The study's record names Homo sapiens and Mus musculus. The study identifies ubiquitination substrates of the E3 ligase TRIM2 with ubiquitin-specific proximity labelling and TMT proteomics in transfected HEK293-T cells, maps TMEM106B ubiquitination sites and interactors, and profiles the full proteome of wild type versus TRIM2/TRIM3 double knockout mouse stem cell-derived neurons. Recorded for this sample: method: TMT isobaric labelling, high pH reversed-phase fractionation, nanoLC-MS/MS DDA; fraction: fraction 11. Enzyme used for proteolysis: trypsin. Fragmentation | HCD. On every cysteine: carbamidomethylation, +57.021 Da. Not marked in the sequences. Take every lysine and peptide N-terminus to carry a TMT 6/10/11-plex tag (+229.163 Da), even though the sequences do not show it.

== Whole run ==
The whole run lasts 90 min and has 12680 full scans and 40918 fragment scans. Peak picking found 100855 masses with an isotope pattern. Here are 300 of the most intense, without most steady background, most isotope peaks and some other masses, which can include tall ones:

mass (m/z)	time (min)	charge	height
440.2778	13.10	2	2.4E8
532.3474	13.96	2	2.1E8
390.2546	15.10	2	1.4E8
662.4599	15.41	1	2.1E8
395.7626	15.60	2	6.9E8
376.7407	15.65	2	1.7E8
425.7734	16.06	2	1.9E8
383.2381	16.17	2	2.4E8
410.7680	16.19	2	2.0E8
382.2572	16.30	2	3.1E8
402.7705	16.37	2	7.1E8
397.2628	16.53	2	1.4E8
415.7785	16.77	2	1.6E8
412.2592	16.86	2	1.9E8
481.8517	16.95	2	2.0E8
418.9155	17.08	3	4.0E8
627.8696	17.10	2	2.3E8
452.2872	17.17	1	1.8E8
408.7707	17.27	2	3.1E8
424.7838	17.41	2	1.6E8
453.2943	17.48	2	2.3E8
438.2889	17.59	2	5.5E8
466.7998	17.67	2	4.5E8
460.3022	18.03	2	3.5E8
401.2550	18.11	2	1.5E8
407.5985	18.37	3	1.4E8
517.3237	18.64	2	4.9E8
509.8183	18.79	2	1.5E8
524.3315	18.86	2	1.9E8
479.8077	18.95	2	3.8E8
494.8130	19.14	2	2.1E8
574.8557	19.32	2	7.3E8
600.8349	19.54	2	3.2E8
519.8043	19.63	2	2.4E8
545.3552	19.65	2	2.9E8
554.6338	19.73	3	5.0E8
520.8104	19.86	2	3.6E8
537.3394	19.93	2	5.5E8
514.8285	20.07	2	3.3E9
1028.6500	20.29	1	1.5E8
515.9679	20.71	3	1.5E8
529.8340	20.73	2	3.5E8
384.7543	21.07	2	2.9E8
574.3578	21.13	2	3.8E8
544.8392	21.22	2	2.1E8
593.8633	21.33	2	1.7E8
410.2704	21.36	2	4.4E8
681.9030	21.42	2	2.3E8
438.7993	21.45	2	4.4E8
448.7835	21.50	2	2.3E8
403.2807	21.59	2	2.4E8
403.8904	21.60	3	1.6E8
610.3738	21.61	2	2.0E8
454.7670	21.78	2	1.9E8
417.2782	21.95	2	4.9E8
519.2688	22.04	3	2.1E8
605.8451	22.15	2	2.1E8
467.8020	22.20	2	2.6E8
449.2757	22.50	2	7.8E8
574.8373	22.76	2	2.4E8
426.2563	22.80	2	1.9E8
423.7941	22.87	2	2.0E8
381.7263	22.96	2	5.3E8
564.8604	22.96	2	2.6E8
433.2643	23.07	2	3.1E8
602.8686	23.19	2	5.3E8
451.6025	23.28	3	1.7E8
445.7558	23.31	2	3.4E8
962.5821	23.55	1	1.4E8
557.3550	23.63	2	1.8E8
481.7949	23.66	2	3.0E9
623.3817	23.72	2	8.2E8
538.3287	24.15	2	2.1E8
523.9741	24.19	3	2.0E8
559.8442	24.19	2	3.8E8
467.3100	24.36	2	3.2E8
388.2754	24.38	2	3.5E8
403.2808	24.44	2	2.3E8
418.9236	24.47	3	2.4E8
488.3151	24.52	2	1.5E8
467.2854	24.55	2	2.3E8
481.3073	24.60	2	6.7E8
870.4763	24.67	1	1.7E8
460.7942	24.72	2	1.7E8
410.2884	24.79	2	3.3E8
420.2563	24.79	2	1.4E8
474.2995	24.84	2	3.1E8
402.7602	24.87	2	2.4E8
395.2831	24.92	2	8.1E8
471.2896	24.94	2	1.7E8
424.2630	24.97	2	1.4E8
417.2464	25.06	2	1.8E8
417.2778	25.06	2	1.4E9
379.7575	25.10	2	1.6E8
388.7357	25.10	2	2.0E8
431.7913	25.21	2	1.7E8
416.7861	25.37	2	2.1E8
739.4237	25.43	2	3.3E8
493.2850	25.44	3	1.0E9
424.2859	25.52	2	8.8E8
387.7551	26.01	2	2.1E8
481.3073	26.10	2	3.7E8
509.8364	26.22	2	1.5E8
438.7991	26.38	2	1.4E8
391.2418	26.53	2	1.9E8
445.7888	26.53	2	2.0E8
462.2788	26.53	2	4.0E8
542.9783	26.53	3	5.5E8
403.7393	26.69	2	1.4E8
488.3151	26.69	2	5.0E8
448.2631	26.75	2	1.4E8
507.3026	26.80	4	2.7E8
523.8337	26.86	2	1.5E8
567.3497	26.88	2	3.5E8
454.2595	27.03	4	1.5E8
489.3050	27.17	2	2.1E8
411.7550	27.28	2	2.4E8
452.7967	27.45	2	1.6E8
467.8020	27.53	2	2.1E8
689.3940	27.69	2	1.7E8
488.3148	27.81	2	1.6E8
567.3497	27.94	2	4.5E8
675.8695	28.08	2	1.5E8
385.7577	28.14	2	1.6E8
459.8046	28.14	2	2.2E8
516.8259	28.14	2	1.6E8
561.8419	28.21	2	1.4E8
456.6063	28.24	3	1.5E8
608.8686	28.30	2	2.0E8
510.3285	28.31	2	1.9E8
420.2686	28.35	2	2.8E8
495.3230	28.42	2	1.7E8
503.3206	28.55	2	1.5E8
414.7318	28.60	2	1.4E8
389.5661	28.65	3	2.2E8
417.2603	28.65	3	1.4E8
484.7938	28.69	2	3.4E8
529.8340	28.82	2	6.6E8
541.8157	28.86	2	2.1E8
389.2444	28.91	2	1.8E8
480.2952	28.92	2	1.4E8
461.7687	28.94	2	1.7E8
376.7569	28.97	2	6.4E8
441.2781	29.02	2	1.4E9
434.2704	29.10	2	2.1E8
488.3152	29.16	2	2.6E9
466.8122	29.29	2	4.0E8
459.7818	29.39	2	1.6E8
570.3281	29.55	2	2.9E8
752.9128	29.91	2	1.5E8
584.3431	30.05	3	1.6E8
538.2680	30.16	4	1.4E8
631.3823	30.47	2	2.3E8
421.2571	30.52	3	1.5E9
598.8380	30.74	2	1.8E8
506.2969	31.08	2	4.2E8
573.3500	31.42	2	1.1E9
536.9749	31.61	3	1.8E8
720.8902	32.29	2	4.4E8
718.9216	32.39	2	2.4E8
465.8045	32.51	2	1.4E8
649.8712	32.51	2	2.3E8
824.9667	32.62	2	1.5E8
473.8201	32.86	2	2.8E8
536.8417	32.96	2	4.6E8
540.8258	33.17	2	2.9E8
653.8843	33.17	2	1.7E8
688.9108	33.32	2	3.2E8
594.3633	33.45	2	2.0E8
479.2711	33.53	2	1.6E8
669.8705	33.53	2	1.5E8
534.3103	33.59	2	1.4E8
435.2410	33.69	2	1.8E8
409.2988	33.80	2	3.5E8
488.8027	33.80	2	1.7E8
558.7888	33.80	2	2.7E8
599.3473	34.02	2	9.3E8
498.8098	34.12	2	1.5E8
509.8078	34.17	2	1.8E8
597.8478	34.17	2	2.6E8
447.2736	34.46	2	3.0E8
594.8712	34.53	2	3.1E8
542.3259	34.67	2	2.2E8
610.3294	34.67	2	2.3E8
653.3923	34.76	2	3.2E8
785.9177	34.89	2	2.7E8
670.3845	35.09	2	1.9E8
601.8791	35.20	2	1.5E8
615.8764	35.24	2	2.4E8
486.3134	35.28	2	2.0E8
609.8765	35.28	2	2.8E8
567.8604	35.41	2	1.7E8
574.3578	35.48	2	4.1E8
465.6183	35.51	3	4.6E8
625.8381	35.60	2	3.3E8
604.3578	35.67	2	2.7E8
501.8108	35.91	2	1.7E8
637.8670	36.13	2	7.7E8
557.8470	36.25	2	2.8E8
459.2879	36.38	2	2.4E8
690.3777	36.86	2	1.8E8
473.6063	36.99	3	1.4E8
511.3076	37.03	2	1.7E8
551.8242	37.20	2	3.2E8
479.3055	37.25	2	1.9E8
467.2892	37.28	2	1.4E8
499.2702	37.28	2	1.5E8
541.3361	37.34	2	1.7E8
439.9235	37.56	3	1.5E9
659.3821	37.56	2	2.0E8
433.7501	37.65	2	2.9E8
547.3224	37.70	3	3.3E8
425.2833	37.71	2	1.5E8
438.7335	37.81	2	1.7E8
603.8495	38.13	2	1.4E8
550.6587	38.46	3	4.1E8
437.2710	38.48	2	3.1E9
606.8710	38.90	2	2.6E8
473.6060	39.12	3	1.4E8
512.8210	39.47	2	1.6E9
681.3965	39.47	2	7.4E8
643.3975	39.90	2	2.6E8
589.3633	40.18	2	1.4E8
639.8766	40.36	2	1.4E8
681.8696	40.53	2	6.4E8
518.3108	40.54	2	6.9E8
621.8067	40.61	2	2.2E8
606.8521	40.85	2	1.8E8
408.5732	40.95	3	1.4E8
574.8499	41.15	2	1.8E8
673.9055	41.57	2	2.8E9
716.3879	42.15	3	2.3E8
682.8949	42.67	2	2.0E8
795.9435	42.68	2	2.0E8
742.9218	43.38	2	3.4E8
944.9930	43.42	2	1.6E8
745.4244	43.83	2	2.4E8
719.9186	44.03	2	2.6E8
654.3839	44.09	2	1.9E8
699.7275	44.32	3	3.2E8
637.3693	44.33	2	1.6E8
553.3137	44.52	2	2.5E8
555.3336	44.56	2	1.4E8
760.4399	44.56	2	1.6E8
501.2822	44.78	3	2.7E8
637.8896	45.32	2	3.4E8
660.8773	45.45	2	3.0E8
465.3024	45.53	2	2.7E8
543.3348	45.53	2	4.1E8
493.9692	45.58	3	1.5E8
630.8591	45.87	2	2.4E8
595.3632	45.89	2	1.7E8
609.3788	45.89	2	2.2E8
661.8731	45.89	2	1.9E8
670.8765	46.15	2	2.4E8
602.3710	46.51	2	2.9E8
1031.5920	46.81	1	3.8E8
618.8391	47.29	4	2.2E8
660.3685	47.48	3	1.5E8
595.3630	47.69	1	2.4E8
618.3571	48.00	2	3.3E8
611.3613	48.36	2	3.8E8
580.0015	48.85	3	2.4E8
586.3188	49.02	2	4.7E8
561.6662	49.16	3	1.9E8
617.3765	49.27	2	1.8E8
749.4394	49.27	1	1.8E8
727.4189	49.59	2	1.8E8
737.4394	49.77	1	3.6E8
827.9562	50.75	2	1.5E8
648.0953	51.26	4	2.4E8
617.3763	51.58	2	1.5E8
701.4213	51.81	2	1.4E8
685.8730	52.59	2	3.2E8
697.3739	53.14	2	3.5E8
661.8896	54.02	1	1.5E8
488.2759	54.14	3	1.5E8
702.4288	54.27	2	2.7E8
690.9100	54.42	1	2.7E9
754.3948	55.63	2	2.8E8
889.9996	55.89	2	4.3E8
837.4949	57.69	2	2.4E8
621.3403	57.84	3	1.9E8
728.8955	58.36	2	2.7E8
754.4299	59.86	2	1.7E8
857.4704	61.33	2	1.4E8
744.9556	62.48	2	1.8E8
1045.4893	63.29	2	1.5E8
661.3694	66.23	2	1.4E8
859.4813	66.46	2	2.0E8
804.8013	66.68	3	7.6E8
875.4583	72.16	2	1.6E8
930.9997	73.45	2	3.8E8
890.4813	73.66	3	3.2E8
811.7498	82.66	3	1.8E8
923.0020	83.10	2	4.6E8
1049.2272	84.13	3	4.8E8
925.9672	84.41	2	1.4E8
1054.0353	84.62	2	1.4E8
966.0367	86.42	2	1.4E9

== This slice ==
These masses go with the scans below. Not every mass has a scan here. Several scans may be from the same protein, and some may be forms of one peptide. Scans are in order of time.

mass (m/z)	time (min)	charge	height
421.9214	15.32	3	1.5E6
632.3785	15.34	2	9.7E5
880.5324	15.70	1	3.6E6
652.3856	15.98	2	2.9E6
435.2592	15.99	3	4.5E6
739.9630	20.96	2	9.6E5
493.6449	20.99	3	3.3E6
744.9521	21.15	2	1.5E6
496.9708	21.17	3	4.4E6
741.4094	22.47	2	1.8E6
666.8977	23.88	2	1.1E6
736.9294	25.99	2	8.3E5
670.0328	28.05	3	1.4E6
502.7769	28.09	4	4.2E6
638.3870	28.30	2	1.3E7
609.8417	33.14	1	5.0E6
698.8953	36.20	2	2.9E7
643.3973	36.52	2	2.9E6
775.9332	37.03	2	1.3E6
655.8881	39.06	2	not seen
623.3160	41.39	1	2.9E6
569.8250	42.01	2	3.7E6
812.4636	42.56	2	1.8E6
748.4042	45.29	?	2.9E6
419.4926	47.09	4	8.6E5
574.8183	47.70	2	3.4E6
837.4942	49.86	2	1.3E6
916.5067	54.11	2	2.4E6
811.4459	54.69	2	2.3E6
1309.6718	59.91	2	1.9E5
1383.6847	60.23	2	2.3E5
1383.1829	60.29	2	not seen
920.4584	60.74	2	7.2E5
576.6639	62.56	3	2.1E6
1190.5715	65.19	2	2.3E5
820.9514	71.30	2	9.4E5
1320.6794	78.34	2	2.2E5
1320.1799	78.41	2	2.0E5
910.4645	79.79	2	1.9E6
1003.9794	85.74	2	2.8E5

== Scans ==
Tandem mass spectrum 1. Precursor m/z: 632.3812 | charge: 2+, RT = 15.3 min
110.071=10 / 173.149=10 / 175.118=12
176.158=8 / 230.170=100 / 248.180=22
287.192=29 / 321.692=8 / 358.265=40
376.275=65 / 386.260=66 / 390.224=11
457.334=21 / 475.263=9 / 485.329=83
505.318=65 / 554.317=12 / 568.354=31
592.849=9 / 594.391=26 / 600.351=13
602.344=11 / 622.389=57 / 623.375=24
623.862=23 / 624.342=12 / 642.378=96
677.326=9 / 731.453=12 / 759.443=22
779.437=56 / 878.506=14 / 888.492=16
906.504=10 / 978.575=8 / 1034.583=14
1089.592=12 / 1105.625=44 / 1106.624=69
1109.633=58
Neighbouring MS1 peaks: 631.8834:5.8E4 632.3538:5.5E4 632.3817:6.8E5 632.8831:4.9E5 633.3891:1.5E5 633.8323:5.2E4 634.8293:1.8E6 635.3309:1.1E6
Peak identities:
376.28 → y1 +K
505.32 → y2 +E
642.38 → y3 +H
779.44 → y4 +H
390.22 → y4++
878.51 → y5 +V
287.19 → b1 +G
386.26 → b2 +V
485.33 → b3 +V
622.39 → b4 +H
759.44 → b5 +H
888.49 → b6 +E
358.27 → a2
457.33 → a3
594.39 → a4
731.45 → a5
623.38 → precursor-H2O++
110.07 → imm. H
230.17 → intact tag
Proposed sequence: GVVHHEK
Chance of being right: 99%

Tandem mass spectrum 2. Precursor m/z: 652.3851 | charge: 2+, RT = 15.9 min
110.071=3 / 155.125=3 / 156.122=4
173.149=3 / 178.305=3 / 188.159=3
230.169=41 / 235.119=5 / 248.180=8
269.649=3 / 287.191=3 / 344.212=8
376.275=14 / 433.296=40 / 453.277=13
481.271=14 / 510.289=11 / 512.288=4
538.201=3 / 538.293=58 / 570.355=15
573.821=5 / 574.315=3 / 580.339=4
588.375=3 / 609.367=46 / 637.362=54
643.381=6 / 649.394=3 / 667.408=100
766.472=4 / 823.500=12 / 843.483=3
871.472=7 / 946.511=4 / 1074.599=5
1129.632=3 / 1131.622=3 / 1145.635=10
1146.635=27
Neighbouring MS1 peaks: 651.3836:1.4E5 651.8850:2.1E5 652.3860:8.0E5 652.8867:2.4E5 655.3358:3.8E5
Peak identities:
376.28 → y1 +K
433.30 → y2 +G
570.36 → y3 +H
667.41 → y4 +P
766.47 → y5 +V
823.50 → y6 +G
287.19 → b1 +G
344.21 → b2 +G
481.27 → b3 +H
538.29 → b4 +G
269.65 → b4++
637.36 → b5 +V
871.47 → b7 +PH
649.39 → y4-H2O
453.28 → a3
609.37 → a5
843.48 → a7
643.38 → precursor-H2O++
235.12 → internal-PH
110.07 → imm. H
230.17 → intact tag
Proposed sequence: GGHGVPHGK
Chance of being right: 99%

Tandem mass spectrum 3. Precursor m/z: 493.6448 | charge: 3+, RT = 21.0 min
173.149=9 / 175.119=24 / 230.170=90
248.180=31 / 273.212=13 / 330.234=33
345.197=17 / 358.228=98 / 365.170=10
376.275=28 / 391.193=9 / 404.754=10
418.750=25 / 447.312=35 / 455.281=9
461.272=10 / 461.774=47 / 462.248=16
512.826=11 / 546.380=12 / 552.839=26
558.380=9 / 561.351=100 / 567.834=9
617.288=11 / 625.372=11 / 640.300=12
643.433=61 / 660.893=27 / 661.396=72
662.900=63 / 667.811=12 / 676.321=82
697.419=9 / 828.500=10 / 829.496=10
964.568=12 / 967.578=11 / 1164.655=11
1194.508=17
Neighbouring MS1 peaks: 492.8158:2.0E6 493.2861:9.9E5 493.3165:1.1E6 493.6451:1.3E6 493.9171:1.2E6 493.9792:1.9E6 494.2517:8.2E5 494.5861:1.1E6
Peak identities:
376.28 → y1 +K
447.31 → y2 +A
546.38 → y3 +V
643.43 → y4 +P
512.83 → y7++ +PQR
561.35 → y8++ +P
358.23 → b1 +Q
455.28 → b2 +P
418.75 → b5++ +PQR
552.84 → y8-NH3++
330.23 → a1
230.17 → intact tag
Proposed sequence: QPPQRPVAK
Chance of being right: 99%

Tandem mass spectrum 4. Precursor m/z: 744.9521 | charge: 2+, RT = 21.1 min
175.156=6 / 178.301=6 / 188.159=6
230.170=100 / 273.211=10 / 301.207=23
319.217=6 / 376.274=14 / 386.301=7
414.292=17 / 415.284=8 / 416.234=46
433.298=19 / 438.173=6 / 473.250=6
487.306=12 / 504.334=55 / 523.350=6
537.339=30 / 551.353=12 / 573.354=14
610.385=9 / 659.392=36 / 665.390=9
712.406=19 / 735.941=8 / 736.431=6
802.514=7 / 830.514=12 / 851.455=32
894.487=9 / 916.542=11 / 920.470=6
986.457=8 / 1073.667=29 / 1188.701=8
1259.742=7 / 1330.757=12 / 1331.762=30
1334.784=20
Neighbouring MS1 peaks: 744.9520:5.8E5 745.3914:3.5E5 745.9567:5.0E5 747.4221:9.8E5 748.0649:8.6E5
Peak identities:
376.27 → y1 +K
433.30 → y2 +G
659.39 → y4 +PE
1073.67 → y6 +GK
537.34 → y6++
1188.70 → y7 +N(+0.98)
301.21 → b1 +A
416.23 → b2 +N(+0.98)
830.51 → b4 +GK
415.28 → y2-H2O
273.21 → a1
802.51 → a4
735.94 → precursor-H2O++
230.17 → intact tag
Proposed sequence: AN(+0.98)GKPEGK
Chance of being right: 99%

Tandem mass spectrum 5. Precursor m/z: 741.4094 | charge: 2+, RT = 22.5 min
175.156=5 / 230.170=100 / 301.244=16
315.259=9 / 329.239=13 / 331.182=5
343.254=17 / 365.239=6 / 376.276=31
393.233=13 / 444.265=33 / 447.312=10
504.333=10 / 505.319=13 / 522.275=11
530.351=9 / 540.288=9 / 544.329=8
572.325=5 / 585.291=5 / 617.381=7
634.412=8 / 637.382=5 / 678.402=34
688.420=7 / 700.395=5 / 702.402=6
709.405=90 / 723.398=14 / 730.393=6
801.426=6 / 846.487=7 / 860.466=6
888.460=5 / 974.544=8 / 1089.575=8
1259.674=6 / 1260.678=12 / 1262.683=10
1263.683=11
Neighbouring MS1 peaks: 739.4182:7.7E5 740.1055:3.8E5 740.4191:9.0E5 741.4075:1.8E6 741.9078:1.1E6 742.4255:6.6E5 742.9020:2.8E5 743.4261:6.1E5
Peak identities:
376.28 → y1 +K
447.31 → y2 +A
329.24 → b1 +V
444.27 → b2 +D
572.33 → b3 +Q
730.39 → b5 +GT
801.43 → b6 +A
888.46 → b7 +S
530.35 → y3-CH4SO
617.38 → y4-CH4SO
688.42 → y5-CH4SO
846.49 → y7-CH4SO
974.54 → y8-CH4SO
1089.58 → y9-CH4SO
301.24 → a1
544.33 → a3
702.40 → a5
860.47 → a7
709.41 → precursor-CH4SO++
230.17 → intact tag
Proposed sequence: VDQGTASM(+15.99)AK
Chance of being right: 90%

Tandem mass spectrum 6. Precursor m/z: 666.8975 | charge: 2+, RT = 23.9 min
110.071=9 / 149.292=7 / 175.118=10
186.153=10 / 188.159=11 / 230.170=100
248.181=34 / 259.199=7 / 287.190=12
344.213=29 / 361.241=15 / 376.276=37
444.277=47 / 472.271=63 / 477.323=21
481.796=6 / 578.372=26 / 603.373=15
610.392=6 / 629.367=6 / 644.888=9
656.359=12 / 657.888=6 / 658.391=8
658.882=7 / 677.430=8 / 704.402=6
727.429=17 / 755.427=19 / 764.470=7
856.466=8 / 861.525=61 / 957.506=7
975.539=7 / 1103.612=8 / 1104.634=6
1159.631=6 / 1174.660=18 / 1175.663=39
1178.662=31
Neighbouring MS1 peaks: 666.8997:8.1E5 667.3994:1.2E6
Peak identities:
376.28 → y1 +K
477.32 → y2 +T
578.37 → y3 +T
677.43 → y4 +V
764.47 → y5 +S
861.53 → y6 +P
287.19 → b1 +G
344.21 → b2 +G
472.27 → b3 +Q
656.36 → b5 +PS
755.43 → b6 +V
856.47 → b7 +T
259.20 → a1
444.28 → a3
727.43 → a6
657.89 → precursor-H2O++
658.39 → precursor-NH3++
230.17 → intact tag
Proposed sequence: GGQPSVTTK
Chance of being right: 99%

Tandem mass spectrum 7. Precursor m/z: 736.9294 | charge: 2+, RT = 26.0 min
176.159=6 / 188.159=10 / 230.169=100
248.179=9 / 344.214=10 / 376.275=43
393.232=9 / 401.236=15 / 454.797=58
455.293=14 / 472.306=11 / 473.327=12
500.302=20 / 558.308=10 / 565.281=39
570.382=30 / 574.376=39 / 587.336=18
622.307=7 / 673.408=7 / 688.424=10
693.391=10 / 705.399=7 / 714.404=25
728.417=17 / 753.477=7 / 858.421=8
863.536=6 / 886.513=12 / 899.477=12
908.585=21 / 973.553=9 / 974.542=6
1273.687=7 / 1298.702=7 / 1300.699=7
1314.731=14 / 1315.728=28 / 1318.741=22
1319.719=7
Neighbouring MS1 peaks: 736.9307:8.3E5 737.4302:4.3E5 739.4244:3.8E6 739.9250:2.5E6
Peak identities:
376.28 → y1 +K
574.38 → y3 +PT
688.42 → y4 +N
886.51 → y6 +PT
973.55 → y7 +S
344.21 → b1 +N
401.24 → b2 +G
500.30 → b3 +V
587.34 → b4 +S
899.48 → b7 +PTN
472.31 → a3
728.42 → precursor-NH3++
230.17 → intact tag
Proposed sequence: NGVSPTNPTK
Chance of being right: 99%

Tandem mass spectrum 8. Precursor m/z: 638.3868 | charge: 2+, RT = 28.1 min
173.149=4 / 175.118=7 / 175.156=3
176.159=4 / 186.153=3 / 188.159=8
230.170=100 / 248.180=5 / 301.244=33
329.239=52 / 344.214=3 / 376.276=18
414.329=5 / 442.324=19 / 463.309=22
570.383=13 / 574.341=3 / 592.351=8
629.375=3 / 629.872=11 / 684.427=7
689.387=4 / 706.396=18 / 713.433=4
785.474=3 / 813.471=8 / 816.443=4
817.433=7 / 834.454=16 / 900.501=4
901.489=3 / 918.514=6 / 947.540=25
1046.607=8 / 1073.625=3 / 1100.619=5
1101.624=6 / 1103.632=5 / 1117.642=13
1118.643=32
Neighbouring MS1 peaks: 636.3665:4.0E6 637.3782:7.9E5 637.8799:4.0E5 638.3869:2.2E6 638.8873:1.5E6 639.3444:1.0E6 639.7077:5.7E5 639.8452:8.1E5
Peak identities:
376.28 → y1 +K
463.31 → y2 +S
592.35 → y3 +E
706.40 → y4 +N
834.45 → y5 +Q
947.54 → y6 +I
329.24 → b1 +V
442.32 → b2 +I
570.38 → b3 +Q
684.43 → b4 +N
813.47 → b5 +E
900.50 → b6 +S
574.34 → y3-H2O
816.44 → y5-H2O
817.43 → y5-NH3
301.24 → a1
414.33 → a2
785.47 → a5
629.87 → precursor-NH3++
230.17 → intact tag
Proposed sequence: VIQNESK
Chance of being right: 99%

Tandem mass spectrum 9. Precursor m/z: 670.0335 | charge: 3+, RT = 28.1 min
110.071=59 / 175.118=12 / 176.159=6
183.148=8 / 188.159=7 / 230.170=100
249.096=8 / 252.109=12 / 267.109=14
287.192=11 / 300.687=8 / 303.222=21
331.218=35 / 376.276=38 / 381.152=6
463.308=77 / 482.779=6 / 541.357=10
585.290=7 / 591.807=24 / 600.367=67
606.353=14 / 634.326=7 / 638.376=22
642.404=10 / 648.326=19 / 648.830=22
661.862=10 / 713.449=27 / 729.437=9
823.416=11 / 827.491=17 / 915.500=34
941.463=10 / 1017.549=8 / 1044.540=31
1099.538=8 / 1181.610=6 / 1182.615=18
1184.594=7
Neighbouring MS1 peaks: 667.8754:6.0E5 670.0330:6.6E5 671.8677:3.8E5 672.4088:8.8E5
Peak identities:
376.28 → y1 +K
463.31 → y2 +S
600.37 → y3 +H
300.69 → y3++
713.45 → y4 +I
827.49 → y5 +N
482.78 → y6++ +H
331.22 → b1 +T
541.36 → b3 +PL
642.40 → b4 +T
729.44 → b5 +S
915.50 → b7 +AD
1044.54 → b8 +E
1181.61 → b9 +H
648.33 → b10++ +N
303.22 → a1
249.10 → internal-EH-H2O
252.11 → internal-HN
267.11 → internal-EH
381.15 → internal-EHN
585.29 → internal-PLTSAD
110.07 → imm. H
230.17 → intact tag
648.83 → b10++ 13C
Proposed sequence: TPLTSADEHNIHSK
Chance of being right: 99%

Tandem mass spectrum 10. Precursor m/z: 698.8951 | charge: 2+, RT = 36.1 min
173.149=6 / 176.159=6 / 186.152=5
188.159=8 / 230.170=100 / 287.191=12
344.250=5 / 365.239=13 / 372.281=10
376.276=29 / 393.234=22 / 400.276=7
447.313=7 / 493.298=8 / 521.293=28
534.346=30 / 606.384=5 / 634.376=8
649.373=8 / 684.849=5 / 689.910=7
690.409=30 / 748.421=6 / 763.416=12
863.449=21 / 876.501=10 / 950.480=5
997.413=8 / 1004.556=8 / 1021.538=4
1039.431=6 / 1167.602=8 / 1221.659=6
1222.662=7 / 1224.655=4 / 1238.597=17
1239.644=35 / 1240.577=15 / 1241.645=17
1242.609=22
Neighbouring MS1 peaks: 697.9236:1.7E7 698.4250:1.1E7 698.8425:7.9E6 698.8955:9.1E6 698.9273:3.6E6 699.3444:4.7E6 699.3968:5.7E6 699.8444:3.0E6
Peak identities:
376.28 → y1 +K
447.31 → y2 +A
534.35 → y3 +S
649.37 → y4 +D
763.42 → y5 +N
876.50 → y6 +L
1004.56 → y7 +Q
393.23 → b1 +Y
521.29 → b2 +Q
634.38 → b3 +L
748.42 → b4 +N
863.45 → b5 +D
950.48 → b6 +S
365.24 → a1
493.30 → a2
606.38 → a3
230.17 → intact tag
Proposed sequence: YQLNDSAK
Chance of being right: 99%

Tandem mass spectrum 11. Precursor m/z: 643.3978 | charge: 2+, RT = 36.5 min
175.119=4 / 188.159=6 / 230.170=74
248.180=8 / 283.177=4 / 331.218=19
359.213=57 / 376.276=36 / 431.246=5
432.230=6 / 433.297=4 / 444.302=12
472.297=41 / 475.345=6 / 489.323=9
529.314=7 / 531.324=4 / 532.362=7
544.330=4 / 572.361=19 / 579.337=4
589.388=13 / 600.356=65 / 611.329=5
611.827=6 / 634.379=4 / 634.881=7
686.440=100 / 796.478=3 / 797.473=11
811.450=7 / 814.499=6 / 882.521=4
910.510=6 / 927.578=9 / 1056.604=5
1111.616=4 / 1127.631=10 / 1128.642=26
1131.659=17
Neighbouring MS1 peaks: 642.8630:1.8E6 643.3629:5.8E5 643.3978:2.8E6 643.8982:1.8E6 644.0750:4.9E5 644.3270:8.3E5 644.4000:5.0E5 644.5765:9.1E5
Peak identities:
376.28 → y1 +K
475.35 → y2 +V
532.36 → y3 +G
589.39 → y4 +G
686.44 → y5 +P
814.50 → y6 +Q
927.58 → y7 +L
359.21 → b1 +E
472.30 → b2 +L
600.36 → b3 +Q
811.45 → b6 +PGG
797.47 → y6-NH3
331.22 → a1
444.30 → a2
572.36 → a3
634.88 → precursor-NH3++
230.17 → intact tag
Proposed sequence: ELQPGGVK
Chance of being right: 99%

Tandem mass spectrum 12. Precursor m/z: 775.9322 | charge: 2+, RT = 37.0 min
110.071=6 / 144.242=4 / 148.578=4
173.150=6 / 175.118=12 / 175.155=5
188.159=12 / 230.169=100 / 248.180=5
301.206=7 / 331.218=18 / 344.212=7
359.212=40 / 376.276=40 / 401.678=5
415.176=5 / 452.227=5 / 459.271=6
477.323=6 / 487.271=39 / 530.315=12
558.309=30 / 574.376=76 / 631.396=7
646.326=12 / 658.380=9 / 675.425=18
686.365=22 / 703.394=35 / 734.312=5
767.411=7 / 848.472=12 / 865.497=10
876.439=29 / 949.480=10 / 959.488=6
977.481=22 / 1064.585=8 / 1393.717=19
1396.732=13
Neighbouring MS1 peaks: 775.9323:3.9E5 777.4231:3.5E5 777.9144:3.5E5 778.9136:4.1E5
Peak identities:
376.28 → y1 +K
477.32 → y2 +T
574.38 → y3 +P
675.43 → y4 +T
865.50 → y5 +W(+3.99)
1064.59 → y7 +AQ
359.21 → b1 +E
487.27 → b2 +Q
558.31 → b3 +A
686.37 → b4 +Q
876.44 → b5 +W(+3.99)
977.48 → b6 +T
848.47 → y5-NH3
331.22 → a1
530.32 → a3
767.41 → precursor-NH3++
230.17 → intact tag
Proposed sequence: EQAQW(+3.99)TPTK
Chance of being right: 90%

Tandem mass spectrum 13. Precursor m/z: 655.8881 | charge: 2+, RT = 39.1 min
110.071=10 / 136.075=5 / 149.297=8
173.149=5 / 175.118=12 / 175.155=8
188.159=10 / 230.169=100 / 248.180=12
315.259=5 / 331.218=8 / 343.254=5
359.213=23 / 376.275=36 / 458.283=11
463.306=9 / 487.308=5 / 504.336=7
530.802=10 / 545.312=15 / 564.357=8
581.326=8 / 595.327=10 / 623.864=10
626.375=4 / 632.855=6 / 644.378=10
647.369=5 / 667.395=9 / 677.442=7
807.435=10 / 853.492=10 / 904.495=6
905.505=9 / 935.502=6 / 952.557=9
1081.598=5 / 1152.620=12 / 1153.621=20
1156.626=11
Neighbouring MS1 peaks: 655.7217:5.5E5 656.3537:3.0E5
Peak identities:
376.28 → y1 +K
504.34 → y2 +Q
667.40 → y3 +Y
853.49 → y5 +SV
952.56 → y6 +V
359.21 → b1 +E
458.28 → b2 +V
545.31 → b3 +S
644.38 → b4 +V
807.44 → b5 +Y
935.50 → b6 +Q
487.31 → y2-NH3
626.38 → b4-H2O
331.22 → a1
647.37 → precursor-NH3++
136.08 → imm. Y
230.17 → intact tag
Proposed sequence: EVSVYQK
Chance of being right: 99%

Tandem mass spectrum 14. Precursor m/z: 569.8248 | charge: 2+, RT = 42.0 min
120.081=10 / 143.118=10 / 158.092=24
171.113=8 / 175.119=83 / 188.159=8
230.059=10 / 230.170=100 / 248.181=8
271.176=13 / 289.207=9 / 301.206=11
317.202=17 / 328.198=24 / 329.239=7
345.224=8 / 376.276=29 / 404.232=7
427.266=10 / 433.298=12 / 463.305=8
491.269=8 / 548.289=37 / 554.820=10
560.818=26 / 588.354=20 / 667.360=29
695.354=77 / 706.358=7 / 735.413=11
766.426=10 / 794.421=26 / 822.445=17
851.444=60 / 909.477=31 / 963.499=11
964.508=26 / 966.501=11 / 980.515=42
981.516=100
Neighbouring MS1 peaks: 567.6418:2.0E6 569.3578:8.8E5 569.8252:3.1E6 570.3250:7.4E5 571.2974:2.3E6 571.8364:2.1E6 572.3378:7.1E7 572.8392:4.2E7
Peak identities:
175.12 → y1 +R
345.22 → y3 +GL
735.41 → y7
822.45 → y8 +S
317.20 → b1 +S
404.23 → b2 +S
491.27 → b3 +S
548.29 → b4 +G
695.35 → b5 +F
794.42 → b6 +V
851.44 → b7 +G
158.09 → y1-NH3
271.18 → y2-NH3
328.20 → y3-NH3
427.27 → y4-NH3
289.21 → a1
667.36 → a5
766.43 → a6
560.82 → precursor-H2O++
143.12 → internal-GL-CO
171.11 → internal-GL
120.08 → imm. F
230.17 → intact tag
Proposed sequence: SSSGFVGLR
Chance of being right: 99%

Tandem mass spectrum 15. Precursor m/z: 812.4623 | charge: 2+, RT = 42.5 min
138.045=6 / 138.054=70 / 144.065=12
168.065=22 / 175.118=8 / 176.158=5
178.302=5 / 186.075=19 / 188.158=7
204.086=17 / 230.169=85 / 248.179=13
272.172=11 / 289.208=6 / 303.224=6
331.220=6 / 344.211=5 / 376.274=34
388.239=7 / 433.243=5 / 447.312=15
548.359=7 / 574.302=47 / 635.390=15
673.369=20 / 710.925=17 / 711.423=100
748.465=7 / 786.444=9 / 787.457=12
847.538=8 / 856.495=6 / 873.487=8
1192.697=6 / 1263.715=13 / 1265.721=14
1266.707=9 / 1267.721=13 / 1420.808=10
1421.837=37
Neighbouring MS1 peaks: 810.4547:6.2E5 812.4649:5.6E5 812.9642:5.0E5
Peak identities:
376.27 → y1 +K
447.31 → y2 +A
548.36 → y3 +T
635.39 → y4 +S
748.47 → y5 +I
847.54 → y6 +V
388.24 → b2 +SA
574.30 → b4 +AD
673.37 → b5 +V
786.44 → b6 +I
873.49 → b7 +S
289.21 → a1
138.05 → ox HexNAc fragment
144.07 → ox HexNAc fragment
168.07 → ox HexNAc-2H2O
186.08 → ox HexNAc-H2O
204.09 → ox HexNAc
710.93 → Y0++
230.17 → intact tag
Proposed sequence: SAADVISTAK with O-linked sugar of composition HexNAc1 (+203.079 Da); the site is not settled
Chance of being right: 90%

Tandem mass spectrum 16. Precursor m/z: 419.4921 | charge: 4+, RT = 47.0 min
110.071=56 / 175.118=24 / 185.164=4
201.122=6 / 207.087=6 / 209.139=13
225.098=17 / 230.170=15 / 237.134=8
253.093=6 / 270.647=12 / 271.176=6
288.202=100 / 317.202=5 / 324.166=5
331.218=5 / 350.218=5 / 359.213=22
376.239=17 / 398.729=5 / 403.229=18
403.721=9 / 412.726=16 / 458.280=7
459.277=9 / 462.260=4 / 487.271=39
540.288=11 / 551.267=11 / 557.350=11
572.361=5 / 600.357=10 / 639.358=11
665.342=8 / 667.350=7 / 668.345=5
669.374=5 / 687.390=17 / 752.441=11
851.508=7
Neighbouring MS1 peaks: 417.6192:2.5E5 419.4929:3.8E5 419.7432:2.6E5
Peak identities:
175.12 → y1 +R
288.20 → y2 +I
403.23 → y3 +D
540.29 → y4 +H
270.65 → y4++
639.36 → y5 +V
752.44 → y6 +L
851.51 → y7 +V
359.21 → b1 +E
487.27 → b2 +Q
600.36 → b3 +L
687.39 → b4 +S
412.73 → b5++ +H
462.26 → b6++ +V
271.18 → y2-NH3
669.37 → b4-H2O
403.72 → b5-H2O++
331.22 → a1
459.28 → a2
572.36 → a3
201.12 → internal-LS
207.09 → internal-SH-H2O
209.14 → internal-HV-CO
225.10 → internal-SH
237.13 → internal-HV
253.09 → internal-HD
324.17 → internal-SHV
350.22 → internal-HVL
110.07 → imm. H
230.17 → intact tag
Proposed sequence: EQLSHVLVHDIR
Chance of being right: 99%

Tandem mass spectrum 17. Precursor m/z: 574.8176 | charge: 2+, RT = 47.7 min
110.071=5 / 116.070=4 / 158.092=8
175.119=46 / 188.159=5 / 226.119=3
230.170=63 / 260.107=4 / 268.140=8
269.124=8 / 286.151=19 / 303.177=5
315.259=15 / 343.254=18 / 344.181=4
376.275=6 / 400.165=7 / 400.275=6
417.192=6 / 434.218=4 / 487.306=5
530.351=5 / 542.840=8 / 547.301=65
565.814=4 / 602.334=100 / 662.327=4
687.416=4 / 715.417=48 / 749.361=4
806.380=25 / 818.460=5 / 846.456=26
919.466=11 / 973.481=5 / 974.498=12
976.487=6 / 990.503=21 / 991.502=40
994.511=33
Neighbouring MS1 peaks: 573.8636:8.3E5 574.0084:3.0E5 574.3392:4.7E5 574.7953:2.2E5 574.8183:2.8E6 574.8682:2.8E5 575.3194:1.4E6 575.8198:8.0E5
Peak identities:
175.12 → y1 +R
303.18 → y2 +Q
434.22 → y3 +M
547.30 → y4 +L
662.33 → y5 +D
749.36 → y6 +S
806.38 → y7 +G
343.25 → b1 +L
400.28 → b2 +G
487.31 → b3 +S
602.33 → b4 +D
715.42 → b5 +L
846.46 → b6 +M
158.09 → y1-NH3
286.15 → y2-NH3
417.19 → y3-NH3
315.26 → a1
818.46 → a6
565.81 → precursor-H2O++
260.11 → internal-MQ
230.17 → intact tag
Proposed sequence: LGSDLMQR
Chance of being right: 99%

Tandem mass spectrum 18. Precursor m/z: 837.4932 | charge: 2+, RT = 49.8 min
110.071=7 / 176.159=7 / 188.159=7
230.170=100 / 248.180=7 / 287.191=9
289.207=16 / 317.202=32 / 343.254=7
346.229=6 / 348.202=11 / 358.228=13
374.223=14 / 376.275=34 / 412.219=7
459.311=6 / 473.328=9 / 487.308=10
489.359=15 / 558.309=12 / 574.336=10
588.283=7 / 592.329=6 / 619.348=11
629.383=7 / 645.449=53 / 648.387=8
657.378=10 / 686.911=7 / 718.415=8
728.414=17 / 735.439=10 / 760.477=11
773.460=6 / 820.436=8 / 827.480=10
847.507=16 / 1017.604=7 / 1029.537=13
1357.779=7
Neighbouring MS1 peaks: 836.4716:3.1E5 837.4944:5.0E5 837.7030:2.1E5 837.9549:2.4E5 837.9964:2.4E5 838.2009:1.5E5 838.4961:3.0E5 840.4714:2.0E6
Peak identities:
376.28 → y1 +K
489.36 → y2 +I
645.45 → y4 +GV
760.48 → y5 +N(+0.98)
847.51 → y6 +S
1017.60 → y8 +AV
1357.78 → y12
317.20 → b1 +S
558.31 → b4 +PGS
657.38 → b5 +V
728.41 → b6 +A
827.48 → b7 +V
1029.54 → b9 +SN(+0.98)
289.21 → a1
629.38 → a5
412.22 → internal-PGSVA
230.17 → intact tag
Proposed sequence: SPGSVAVSN(+0.98)GVIK
Chance of being right: 99%

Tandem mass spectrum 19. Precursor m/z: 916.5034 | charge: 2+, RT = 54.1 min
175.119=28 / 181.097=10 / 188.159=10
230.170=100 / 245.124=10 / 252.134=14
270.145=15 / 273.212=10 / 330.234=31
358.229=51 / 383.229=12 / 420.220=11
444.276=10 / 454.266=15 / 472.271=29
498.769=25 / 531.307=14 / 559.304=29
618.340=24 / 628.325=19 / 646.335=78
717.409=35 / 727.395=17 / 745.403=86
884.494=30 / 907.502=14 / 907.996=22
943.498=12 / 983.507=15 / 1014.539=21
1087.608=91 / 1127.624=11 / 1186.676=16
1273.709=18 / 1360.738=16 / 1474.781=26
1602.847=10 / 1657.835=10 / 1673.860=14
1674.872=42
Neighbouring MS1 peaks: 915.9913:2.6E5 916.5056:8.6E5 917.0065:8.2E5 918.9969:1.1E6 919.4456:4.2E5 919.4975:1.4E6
Peak identities:
175.12 → y1 +R
420.22 → y4 +SAS
1087.61 → y11
1186.68 → y12 +V
1273.71 → y13 +S
1360.74 → y14 +S
1474.78 → y15 +N
358.23 → b1 +Q
472.27 → b2 +N
559.30 → b3 +S
646.34 → b4 +S
745.40 → b5 +V
943.50 → b7 +PT
1014.54 → b8 +A
1127.62 → b9 +L
245.12 → y2-NH3
628.33 → b4-H2O
727.40 → b5-H2O
330.23 → a1
444.28 → a2
531.31 → a3
618.34 → a4
717.41 → a5
907.50 → precursor-H2O++
908.00 → precursor-NH3++
252.13 → internal-PTA-H2O
270.15 → internal-PTA
383.23 → internal-PTAL
454.27 → internal-PTALA
230.17 → intact tag
Proposed sequence: QNSSVPTALALTSASR
Chance of being right: 99%

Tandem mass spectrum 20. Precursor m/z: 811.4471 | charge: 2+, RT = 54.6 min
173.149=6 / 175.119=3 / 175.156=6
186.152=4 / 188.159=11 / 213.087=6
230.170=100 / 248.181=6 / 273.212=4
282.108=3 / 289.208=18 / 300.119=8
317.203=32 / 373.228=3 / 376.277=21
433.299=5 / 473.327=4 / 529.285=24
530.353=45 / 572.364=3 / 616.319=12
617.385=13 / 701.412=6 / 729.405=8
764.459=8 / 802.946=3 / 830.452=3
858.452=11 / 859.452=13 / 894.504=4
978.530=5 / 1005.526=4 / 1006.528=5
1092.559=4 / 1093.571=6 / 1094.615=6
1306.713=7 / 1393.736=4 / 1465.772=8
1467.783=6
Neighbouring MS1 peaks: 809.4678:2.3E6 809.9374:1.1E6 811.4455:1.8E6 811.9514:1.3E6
Peak identities:
376.28 → y1 +K
433.30 → y2 +G
530.35 → y3 +P
617.39 → y4 +S
764.46 → y5 +F
317.20 → b1 +S
529.29 → b3 +PD
616.32 → b4 +S
729.41 → b5 +L
858.45 → b6 +E
1005.53 → b7 +F
1092.56 → b8 +S
289.21 → a1
701.41 → a5
830.45 → a6
802.95 → precursor-NH3++
213.09 → internal-PD
300.12 → internal-PDS
230.17 → intact tag
Proposed sequence: SPDSLEFSPGK
Chance of being right: 99%

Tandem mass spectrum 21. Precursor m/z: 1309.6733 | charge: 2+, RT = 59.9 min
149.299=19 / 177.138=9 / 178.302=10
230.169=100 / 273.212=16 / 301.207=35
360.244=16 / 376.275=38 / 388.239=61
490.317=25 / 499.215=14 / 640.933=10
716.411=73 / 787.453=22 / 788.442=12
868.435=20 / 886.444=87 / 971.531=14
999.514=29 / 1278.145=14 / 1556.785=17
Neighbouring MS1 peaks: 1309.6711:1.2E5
Peak identities:
376.28 → y1 +K
490.32 → y2 +N
716.41 → y4 +PE
787.45 → y5 +A
301.21 → b1 +A
388.24 → b2 +S
886.44 → b7
868.44 → b7-H2O
273.21 → a1
360.24 → a2
499.22 → internal-PGTQD
230.17 → intact tag
Proposed sequence: ASPGTQDLPGIQTGMM(+15.99)APENK picked at isotope +1
Chance of being right: 30%
Other contenders: ASPGTQDLPGIQTGM(+15.99)MAPENK picked at isotope +1, 30%; ASPGTQDLP(+15.99)GIQTGMMAPENK picked at isotope +1, 25%
The fragments leave the site open.

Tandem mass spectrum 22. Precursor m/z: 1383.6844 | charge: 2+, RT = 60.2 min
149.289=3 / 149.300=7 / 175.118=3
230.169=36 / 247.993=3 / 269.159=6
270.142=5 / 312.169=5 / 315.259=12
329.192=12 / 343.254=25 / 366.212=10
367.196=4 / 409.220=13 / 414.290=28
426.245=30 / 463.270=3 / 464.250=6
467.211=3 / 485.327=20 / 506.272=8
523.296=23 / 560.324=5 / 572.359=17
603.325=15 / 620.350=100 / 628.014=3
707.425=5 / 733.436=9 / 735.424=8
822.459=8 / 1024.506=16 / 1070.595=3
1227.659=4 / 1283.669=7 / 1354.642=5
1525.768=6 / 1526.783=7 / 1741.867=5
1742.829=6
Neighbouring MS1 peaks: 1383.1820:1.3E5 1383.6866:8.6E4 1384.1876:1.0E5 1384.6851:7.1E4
Peak identities:
175.12 → y1 +R
329.19 → y3 +PG
426.25 → y4 +P
523.30 → y5 +P
620.35 → y6 +P
733.44 → y7 +I
1283.67 → y13
1525.77 → y15 +NQ
1741.87 → y17 +SE
343.25 → b1 +L
414.29 → b2 +A
485.33 → b3 +A
572.36 → b4 +S
735.42 → b5 +Y
822.46 → b6 +S
1024.51 → b8 +SD
1354.64 → b11 +SEN
312.17 → y3-NH3
409.22 → y4-NH3
506.27 → y5-NH3
603.33 → y6-NH3
315.26 → a1
707.43 → a5
230.17 → intact tag
1526.78 → y15 13C
Proposed sequence: LAASYSSDSENQGSYSGVIPPPPGR picked at isotope +1
Chance of being right: 99%

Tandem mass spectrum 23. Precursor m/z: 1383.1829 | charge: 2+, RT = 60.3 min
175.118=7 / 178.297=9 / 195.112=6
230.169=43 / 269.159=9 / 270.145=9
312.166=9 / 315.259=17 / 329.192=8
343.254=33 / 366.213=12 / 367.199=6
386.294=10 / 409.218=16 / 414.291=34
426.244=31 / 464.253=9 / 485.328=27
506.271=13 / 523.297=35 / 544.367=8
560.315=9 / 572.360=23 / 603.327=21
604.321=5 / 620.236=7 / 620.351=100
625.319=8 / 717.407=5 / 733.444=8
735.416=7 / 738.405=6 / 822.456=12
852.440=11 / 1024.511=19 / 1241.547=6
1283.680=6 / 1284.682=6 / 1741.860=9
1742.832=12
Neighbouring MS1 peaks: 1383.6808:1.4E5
Peak identities:
175.12 → y1 +R
329.19 → y3 +PG
426.24 → y4 +P
523.30 → y5 +P
620.35 → y6 +P
733.44 → y7 +I
1283.68 → y13
1741.86 → y17
343.25 → b1 +L
414.29 → b2 +A
485.33 → b3 +A
572.36 → b4 +S
735.42 → b5 +Y
822.46 → b6 +S
1024.51 → b8 +SD
312.17 → y3-NH3
409.22 → y4-NH3
506.27 → y5-NH3
603.33 → y6-NH3
717.41 → b5-H2O
315.26 → a1
386.29 → a2
544.37 → a4
195.11 → internal-PP
230.17 → intact tag
1284.68 → y13 13C
Proposed sequence: LAASYSSDSENQGSYSGVIPPPPGR
Chance of being right: 99%

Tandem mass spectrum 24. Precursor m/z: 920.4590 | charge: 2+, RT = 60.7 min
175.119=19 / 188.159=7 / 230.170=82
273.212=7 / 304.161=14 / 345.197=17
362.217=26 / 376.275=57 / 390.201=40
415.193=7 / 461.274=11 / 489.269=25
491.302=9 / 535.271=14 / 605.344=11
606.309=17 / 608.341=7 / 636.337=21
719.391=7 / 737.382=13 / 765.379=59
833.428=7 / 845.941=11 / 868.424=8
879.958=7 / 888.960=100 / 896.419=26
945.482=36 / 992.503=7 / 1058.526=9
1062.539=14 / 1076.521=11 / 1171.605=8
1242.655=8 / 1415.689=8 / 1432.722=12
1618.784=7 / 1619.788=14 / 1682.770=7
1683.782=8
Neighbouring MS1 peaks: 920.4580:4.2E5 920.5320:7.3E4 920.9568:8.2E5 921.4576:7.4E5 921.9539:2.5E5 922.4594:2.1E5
Peak identities:
175.12 → y1 +R
304.16 → y2 +E
345.20 → b1 +D
535.27 → b2 +W(+3.99)
606.31 → b3 +A
719.39 → b4 +L
833.43 → b5 +N
1062.54 → b8 +SAA
415.19 → y3-H2O
230.17 → intact tag
Proposed sequence: DW(+3.99)ALNSAAVVM(+15.99)EER
Chance of being right: 90%

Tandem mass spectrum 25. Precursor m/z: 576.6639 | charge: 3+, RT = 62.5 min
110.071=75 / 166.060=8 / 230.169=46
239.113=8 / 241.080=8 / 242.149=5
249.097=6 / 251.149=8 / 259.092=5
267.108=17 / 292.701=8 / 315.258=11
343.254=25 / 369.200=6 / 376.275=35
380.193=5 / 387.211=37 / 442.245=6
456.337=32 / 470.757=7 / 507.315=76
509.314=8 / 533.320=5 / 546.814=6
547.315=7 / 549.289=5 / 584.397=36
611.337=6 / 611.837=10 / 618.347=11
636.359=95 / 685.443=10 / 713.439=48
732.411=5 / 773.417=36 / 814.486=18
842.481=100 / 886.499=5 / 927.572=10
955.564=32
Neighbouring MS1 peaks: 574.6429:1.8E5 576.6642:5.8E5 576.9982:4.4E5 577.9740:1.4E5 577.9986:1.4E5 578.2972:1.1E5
Peak identities:
376.28 → y1 +K
507.32 → y2 +M
636.36 → y3 +E
773.42 → y4 +H
387.21 → y4++
886.50 → y5 +I
343.25 → b1 +L
456.34 → b2 +L
584.40 → b3 +Q
713.44 → b4 +E
842.48 → b5 +E
955.56 → b6 +I
546.81 → b7++ +H
611.34 → b8++ +E
618.35 → y3-H2O
315.26 → a1
685.44 → a4
814.49 → a5
927.57 → a6
239.11 → internal-HE-CO
241.08 → internal-EE-H2O
242.15 → internal-LQ
249.10 → internal-HE-H2O
251.15 → internal-IH
259.09 → internal-EE
267.11 → internal-HE
380.19 → internal-EIH
110.07 → imm. H
230.17 → intact tag
547.32 → b7++ 13C
611.84 → b8++ 13C
Proposed sequence: LLQEEIHEMK
Chance of being right: 99%

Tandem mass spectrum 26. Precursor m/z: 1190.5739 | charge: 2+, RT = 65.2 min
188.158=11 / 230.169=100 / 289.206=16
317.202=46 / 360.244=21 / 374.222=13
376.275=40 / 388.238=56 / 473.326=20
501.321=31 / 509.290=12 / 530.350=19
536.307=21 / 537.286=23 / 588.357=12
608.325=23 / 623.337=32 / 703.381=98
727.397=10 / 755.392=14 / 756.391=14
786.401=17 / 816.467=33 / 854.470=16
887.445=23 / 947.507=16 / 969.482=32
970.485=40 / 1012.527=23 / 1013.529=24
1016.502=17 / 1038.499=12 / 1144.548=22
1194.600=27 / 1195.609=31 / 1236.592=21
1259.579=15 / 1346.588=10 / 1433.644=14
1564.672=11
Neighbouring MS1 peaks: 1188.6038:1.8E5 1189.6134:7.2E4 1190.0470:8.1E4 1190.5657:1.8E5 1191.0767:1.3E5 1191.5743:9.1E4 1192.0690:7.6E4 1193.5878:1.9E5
Peak identities:
376.28 → y1 +K
536.31 → y2 +C
623.34 → y3 +S
786.40 → y4 +Y
887.45 → y5 +T
1016.50 → y6 +E
1144.55 → y7 +Q
1259.58 → y8 +D
1346.59 → y9 +S
1433.64 → y10 +S
1564.67 → y11 +M
317.20 → b1 +S
388.24 → b2 +A
501.32 → b3 +I
588.36 → b4 +S
703.38 → b5 +D
816.47 → b6 +I
947.51 → b7 +M
1236.59 → b10 +SSD
289.21 → a1
360.24 → a2
473.33 → a3
230.17 → intact tag
Proposed sequence: SAISDIMSSDQETYSCK
Chance of being right: 99%

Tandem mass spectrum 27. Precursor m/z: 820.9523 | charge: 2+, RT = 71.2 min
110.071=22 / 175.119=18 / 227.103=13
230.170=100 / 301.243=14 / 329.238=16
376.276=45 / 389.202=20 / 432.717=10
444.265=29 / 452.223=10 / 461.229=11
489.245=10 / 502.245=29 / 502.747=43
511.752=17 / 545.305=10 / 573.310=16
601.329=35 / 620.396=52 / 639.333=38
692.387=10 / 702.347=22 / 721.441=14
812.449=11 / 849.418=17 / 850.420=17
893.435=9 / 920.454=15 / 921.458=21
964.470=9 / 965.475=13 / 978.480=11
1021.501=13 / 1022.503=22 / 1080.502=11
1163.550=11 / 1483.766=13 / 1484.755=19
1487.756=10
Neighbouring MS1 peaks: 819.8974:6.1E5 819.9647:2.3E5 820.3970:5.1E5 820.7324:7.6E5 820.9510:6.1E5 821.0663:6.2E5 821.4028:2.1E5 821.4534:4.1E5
Peak identities:
376.28 → y1 +K
620.40 → y3 +PF
721.44 → y4 +T
329.24 → b1 +V
444.27 → b2 +D
573.31 → b3 +E
702.35 → b4 +E
849.42 → b5 +F
920.45 → b6 +A
1021.50 → b7 +T
301.24 → a1
230.17 → intact tag
850.42 → b5 13C
Proposed sequence: VDEEFATPFK
Chance of being right: 99%
Probably co-isolated: FFDHSGTLVM(+15.99)DAYEPEISR, 3+, precursor 820.40. Ions: y1 175.12, y5 601.33, b3 639.33, y7 893.44, y8 964.47

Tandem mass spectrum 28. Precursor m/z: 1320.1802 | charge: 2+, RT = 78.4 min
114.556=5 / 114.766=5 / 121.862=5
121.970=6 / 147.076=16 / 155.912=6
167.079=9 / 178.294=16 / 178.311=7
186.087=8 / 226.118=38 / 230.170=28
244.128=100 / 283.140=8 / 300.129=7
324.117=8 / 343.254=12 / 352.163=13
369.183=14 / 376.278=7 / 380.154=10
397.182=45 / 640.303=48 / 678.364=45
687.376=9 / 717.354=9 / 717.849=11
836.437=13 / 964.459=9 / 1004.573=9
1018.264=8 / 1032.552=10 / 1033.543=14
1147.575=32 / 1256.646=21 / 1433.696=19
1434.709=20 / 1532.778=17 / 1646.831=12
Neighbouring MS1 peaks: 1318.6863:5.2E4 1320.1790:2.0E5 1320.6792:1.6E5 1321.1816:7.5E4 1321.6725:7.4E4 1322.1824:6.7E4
Peak identities:
147.08 → y1 +Q
244.13 → y2 +P
640.30 → y6
343.25 → b1 +L
678.36 → b4 +GYD
836.44 → b6 +TG
1032.55 → b8 +PV
1147.58 → b9 +D
1433.70 → b12 +TQG
1532.78 → b13 +V
226.12 → y2-H2O
397.18 → y4-H2O
186.09 → internal-QG
283.14 → internal-PQG
300.13 → internal-QGN
230.17 → intact tag
1434.71 → b12 13C
Proposed sequence: LGYDTGPVDTQGVLGPSLPQGNPQ
Chance of being right: 90%

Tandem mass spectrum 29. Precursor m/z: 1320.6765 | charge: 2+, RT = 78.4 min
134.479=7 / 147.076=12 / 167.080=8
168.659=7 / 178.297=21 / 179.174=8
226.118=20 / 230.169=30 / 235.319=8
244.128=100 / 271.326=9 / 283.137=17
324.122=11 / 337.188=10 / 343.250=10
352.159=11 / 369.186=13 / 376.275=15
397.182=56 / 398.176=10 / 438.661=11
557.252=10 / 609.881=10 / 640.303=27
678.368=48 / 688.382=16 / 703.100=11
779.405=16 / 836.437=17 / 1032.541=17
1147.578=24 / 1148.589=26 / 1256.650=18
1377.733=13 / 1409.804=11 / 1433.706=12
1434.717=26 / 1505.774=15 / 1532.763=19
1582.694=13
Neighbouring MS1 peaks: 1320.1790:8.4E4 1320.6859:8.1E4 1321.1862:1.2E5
Peak identities:
147.08 → y1 +Q
244.13 → y2 +P
640.30 → y6
343.25 → b1 +L
678.37 → b4 +GYD
779.41 → b5 +T
836.44 → b6 +G
1032.54 → b8 +PV
1147.58 → b9 +D
1433.71 → b12 +TQG
1532.76 → b13 +V
226.12 → y2-H2O
397.18 → y4-H2O
283.14 → internal-PQG
230.17 → intact tag
1148.59 → b9 13C
1434.72 → b12 13C
Proposed sequence: LGYDTGPVDTQGVLGPSLPQGNPQ picked at isotope +1
Chance of being right: 90%

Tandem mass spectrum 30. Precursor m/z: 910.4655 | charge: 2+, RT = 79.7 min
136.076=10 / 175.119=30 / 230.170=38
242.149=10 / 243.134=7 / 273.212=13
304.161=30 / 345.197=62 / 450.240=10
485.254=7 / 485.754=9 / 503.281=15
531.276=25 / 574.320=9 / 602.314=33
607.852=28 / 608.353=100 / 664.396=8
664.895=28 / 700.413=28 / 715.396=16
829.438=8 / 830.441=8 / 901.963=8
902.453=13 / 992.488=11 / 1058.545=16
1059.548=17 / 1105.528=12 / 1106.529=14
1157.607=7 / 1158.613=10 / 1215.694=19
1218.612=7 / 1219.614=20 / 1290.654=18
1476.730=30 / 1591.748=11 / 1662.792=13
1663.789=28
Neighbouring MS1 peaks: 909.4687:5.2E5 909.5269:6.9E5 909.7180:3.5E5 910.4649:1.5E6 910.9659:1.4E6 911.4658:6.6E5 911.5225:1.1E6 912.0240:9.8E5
Relative to scan 24, this peptide measures about 19.99 Da lighter. Recurring here: scan 24's b1, y1 and y2.
Peak identities:
175.12 → y1 +R
304.16 → y2 +E
1105.53 → y10
1218.61 → y11 +L
345.20 → b1 +D
531.28 → b2 +W
602.31 → b3 +A
715.40 → b4 +L
829.44 → b5 +N
1058.55 → b8 +SAA
1157.61 → b9 +V
503.28 → a2
574.32 → a3
242.15 → internal-AAV
230.17 → intact tag
1059.55 → b8 13C
1106.53 → y10 13C
1158.61 → b9 13C
Proposed sequence: DWALNSAAVVMEER
Chance of being right: 99%

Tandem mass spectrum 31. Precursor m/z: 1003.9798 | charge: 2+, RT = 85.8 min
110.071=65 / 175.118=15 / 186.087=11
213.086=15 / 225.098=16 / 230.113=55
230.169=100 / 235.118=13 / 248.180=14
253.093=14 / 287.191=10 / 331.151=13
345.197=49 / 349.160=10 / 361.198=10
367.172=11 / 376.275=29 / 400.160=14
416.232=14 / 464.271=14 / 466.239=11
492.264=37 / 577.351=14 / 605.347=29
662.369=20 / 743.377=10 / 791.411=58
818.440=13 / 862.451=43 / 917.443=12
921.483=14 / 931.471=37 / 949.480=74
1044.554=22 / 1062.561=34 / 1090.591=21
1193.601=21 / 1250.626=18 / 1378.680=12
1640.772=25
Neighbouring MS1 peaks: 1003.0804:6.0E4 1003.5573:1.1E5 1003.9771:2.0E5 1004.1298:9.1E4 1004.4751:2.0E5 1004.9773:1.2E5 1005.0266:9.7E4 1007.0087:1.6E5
Peak identities:
230.11 → y2 +PN
367.17 → y3 +H
345.20 → b1 +D
492.26 → b2 +F
605.35 → b3 +L
662.37 → b4 +G
791.41 → b5 +E
862.45 → b6 +A
949.48 → b7 +S
1062.56 → b8 +I
1193.60 → b9 +M
1250.63 → b10 +G
1378.68 → b11 +Q
1640.77 → b13 +FD
213.09 → y2-NH3
349.16 → y3-H2O
931.47 → b7-H2O
1044.55 → b8-H2O
464.27 → a2
577.35 → a3
921.48 → a7
186.09 → internal-GQ
225.10 → internal-DH-CO
235.12 → internal-HP
253.09 → internal-DH
400.16 → internal-FDH
110.07 → imm. H
230.17 → intact tag
Proposed sequence: DFLGEASIMGQFDHPN
Chance of being right: 99%

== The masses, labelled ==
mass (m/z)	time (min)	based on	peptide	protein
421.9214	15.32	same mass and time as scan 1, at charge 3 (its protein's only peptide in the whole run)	GVVHHEK	Ptprg (rests on one peptide)
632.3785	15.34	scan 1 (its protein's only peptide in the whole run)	GVVHHEK	Ptprg (rests on one peptide)
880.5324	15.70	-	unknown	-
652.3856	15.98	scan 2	GGHGVPHGK	Cep170
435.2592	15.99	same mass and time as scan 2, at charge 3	GGHGVPHGK	Cep170
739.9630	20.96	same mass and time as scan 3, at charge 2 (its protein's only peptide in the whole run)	QPPQRPVAK	Ccdc86 (rests on one peptide)
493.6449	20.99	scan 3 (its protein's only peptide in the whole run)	QPPQRPVAK	Ccdc86 (rests on one peptide)
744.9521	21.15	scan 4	AN(+0.98)GKPEGK	Cep170
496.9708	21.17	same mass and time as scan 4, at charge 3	AN(+0.98)GKPEGK	Cep170
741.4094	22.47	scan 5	VDQGTASM(+15.99)AK	Ikbip
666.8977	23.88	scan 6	GGQPSVTTK	Ank3
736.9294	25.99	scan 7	NGVSPTNPTK	Dab2ip
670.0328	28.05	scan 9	TPLTSADEHNIHSK	Cep170
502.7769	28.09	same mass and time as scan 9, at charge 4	TPLTSADEHNIHSK	Cep170
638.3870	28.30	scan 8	VIQNESK	Cep170
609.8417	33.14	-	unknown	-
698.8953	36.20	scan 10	YQLNDSAK	Gnao1
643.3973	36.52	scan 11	ELQPGGVK	Ank3
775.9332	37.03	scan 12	EQAQW(+3.99)TPTK	Cep170
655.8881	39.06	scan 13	EVSVYQK	Ank3
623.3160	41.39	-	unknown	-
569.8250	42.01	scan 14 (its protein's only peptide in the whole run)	SSSGFVGLR	Usp24 (rests on one peptide)
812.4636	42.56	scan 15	SAADVISTAK with O-linked sugar of composition HexNAc1 (+203.079 Da) (unlocalised)	Ank3
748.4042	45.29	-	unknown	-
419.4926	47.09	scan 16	EQLSHVLVHDIR	Ank3
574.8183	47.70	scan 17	LGSDLMQR	Ikbip
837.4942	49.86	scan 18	SPGSVAVSN(+0.98)GVIK	Sec23ip
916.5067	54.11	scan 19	QNSSVPTALALTSASR	Cep170
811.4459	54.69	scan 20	SPDSLEFSPGK	Ank3
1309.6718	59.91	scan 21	ASPGTQDLPGIQTGMM(+15.99)APENK picked at isotope +1 (site uncertain)	Cep170
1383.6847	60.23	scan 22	LAASYSSDSENQGSYSGVIPPPPGR picked at isotope +1	Reps1
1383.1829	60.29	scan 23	LAASYSSDSENQGSYSGVIPPPPGR	Reps1
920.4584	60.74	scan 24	DW(+3.99)ALNSAAVVM(+15.99)EER	Cep170
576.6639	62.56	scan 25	LLQEEIHEMK	Ikbip
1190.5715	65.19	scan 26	SAISDIMSSDQETYSCK	Cep170
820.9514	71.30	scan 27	VDEEFATPFK	Ank3
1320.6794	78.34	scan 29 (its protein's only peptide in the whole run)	LGYDTGPVDTQGVLGPSLPQGNPQ picked at isotope +1	B9d1 (rests on one peptide)
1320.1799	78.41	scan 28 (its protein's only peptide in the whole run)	LGYDTGPVDTQGVLGPSLPQGNPQ	B9d1 (rests on one peptide)
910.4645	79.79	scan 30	DWALNSAAVVMEER	Cep170
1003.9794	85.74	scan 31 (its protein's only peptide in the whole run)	DFLGEASIMGQFDHPN	Epha5 (or a close relative) (rests on one peptide)

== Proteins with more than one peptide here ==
- Scans 2, 4, 8, 9, 12, 19, 21, 24, 26 and 30: 9 peptides of Centrosomal protein of 170 kDa (Cep170, Q6A065). These scans cover residues 195-202, 311-331, 429-437, 544-557, 747-755, 794-800, 850-865, 1023-1039 and 1044-1057 of its 1588 residues.
- Scans 5, 17 and 25: 3 peptides of Isoform 2 of Inhibitor of nuclear factor kappa-B kinase-interacting protein (Ikbip, Q9DBZ1-2). These scans cover residues 118-127, 154-163 and 305-312 of its 345 residues.
- Scans 6, 11, 13, 15, 16, 20 and 27: 7 peptides of 480-kDa ankyrinG (Ank3, W6PPR4). These scans cover residues 1683-1692, 2347-2353, 2857-2868, 3034-3044, 3088-3095, 3497-3506 and 4004-4012 of its 4332 residues.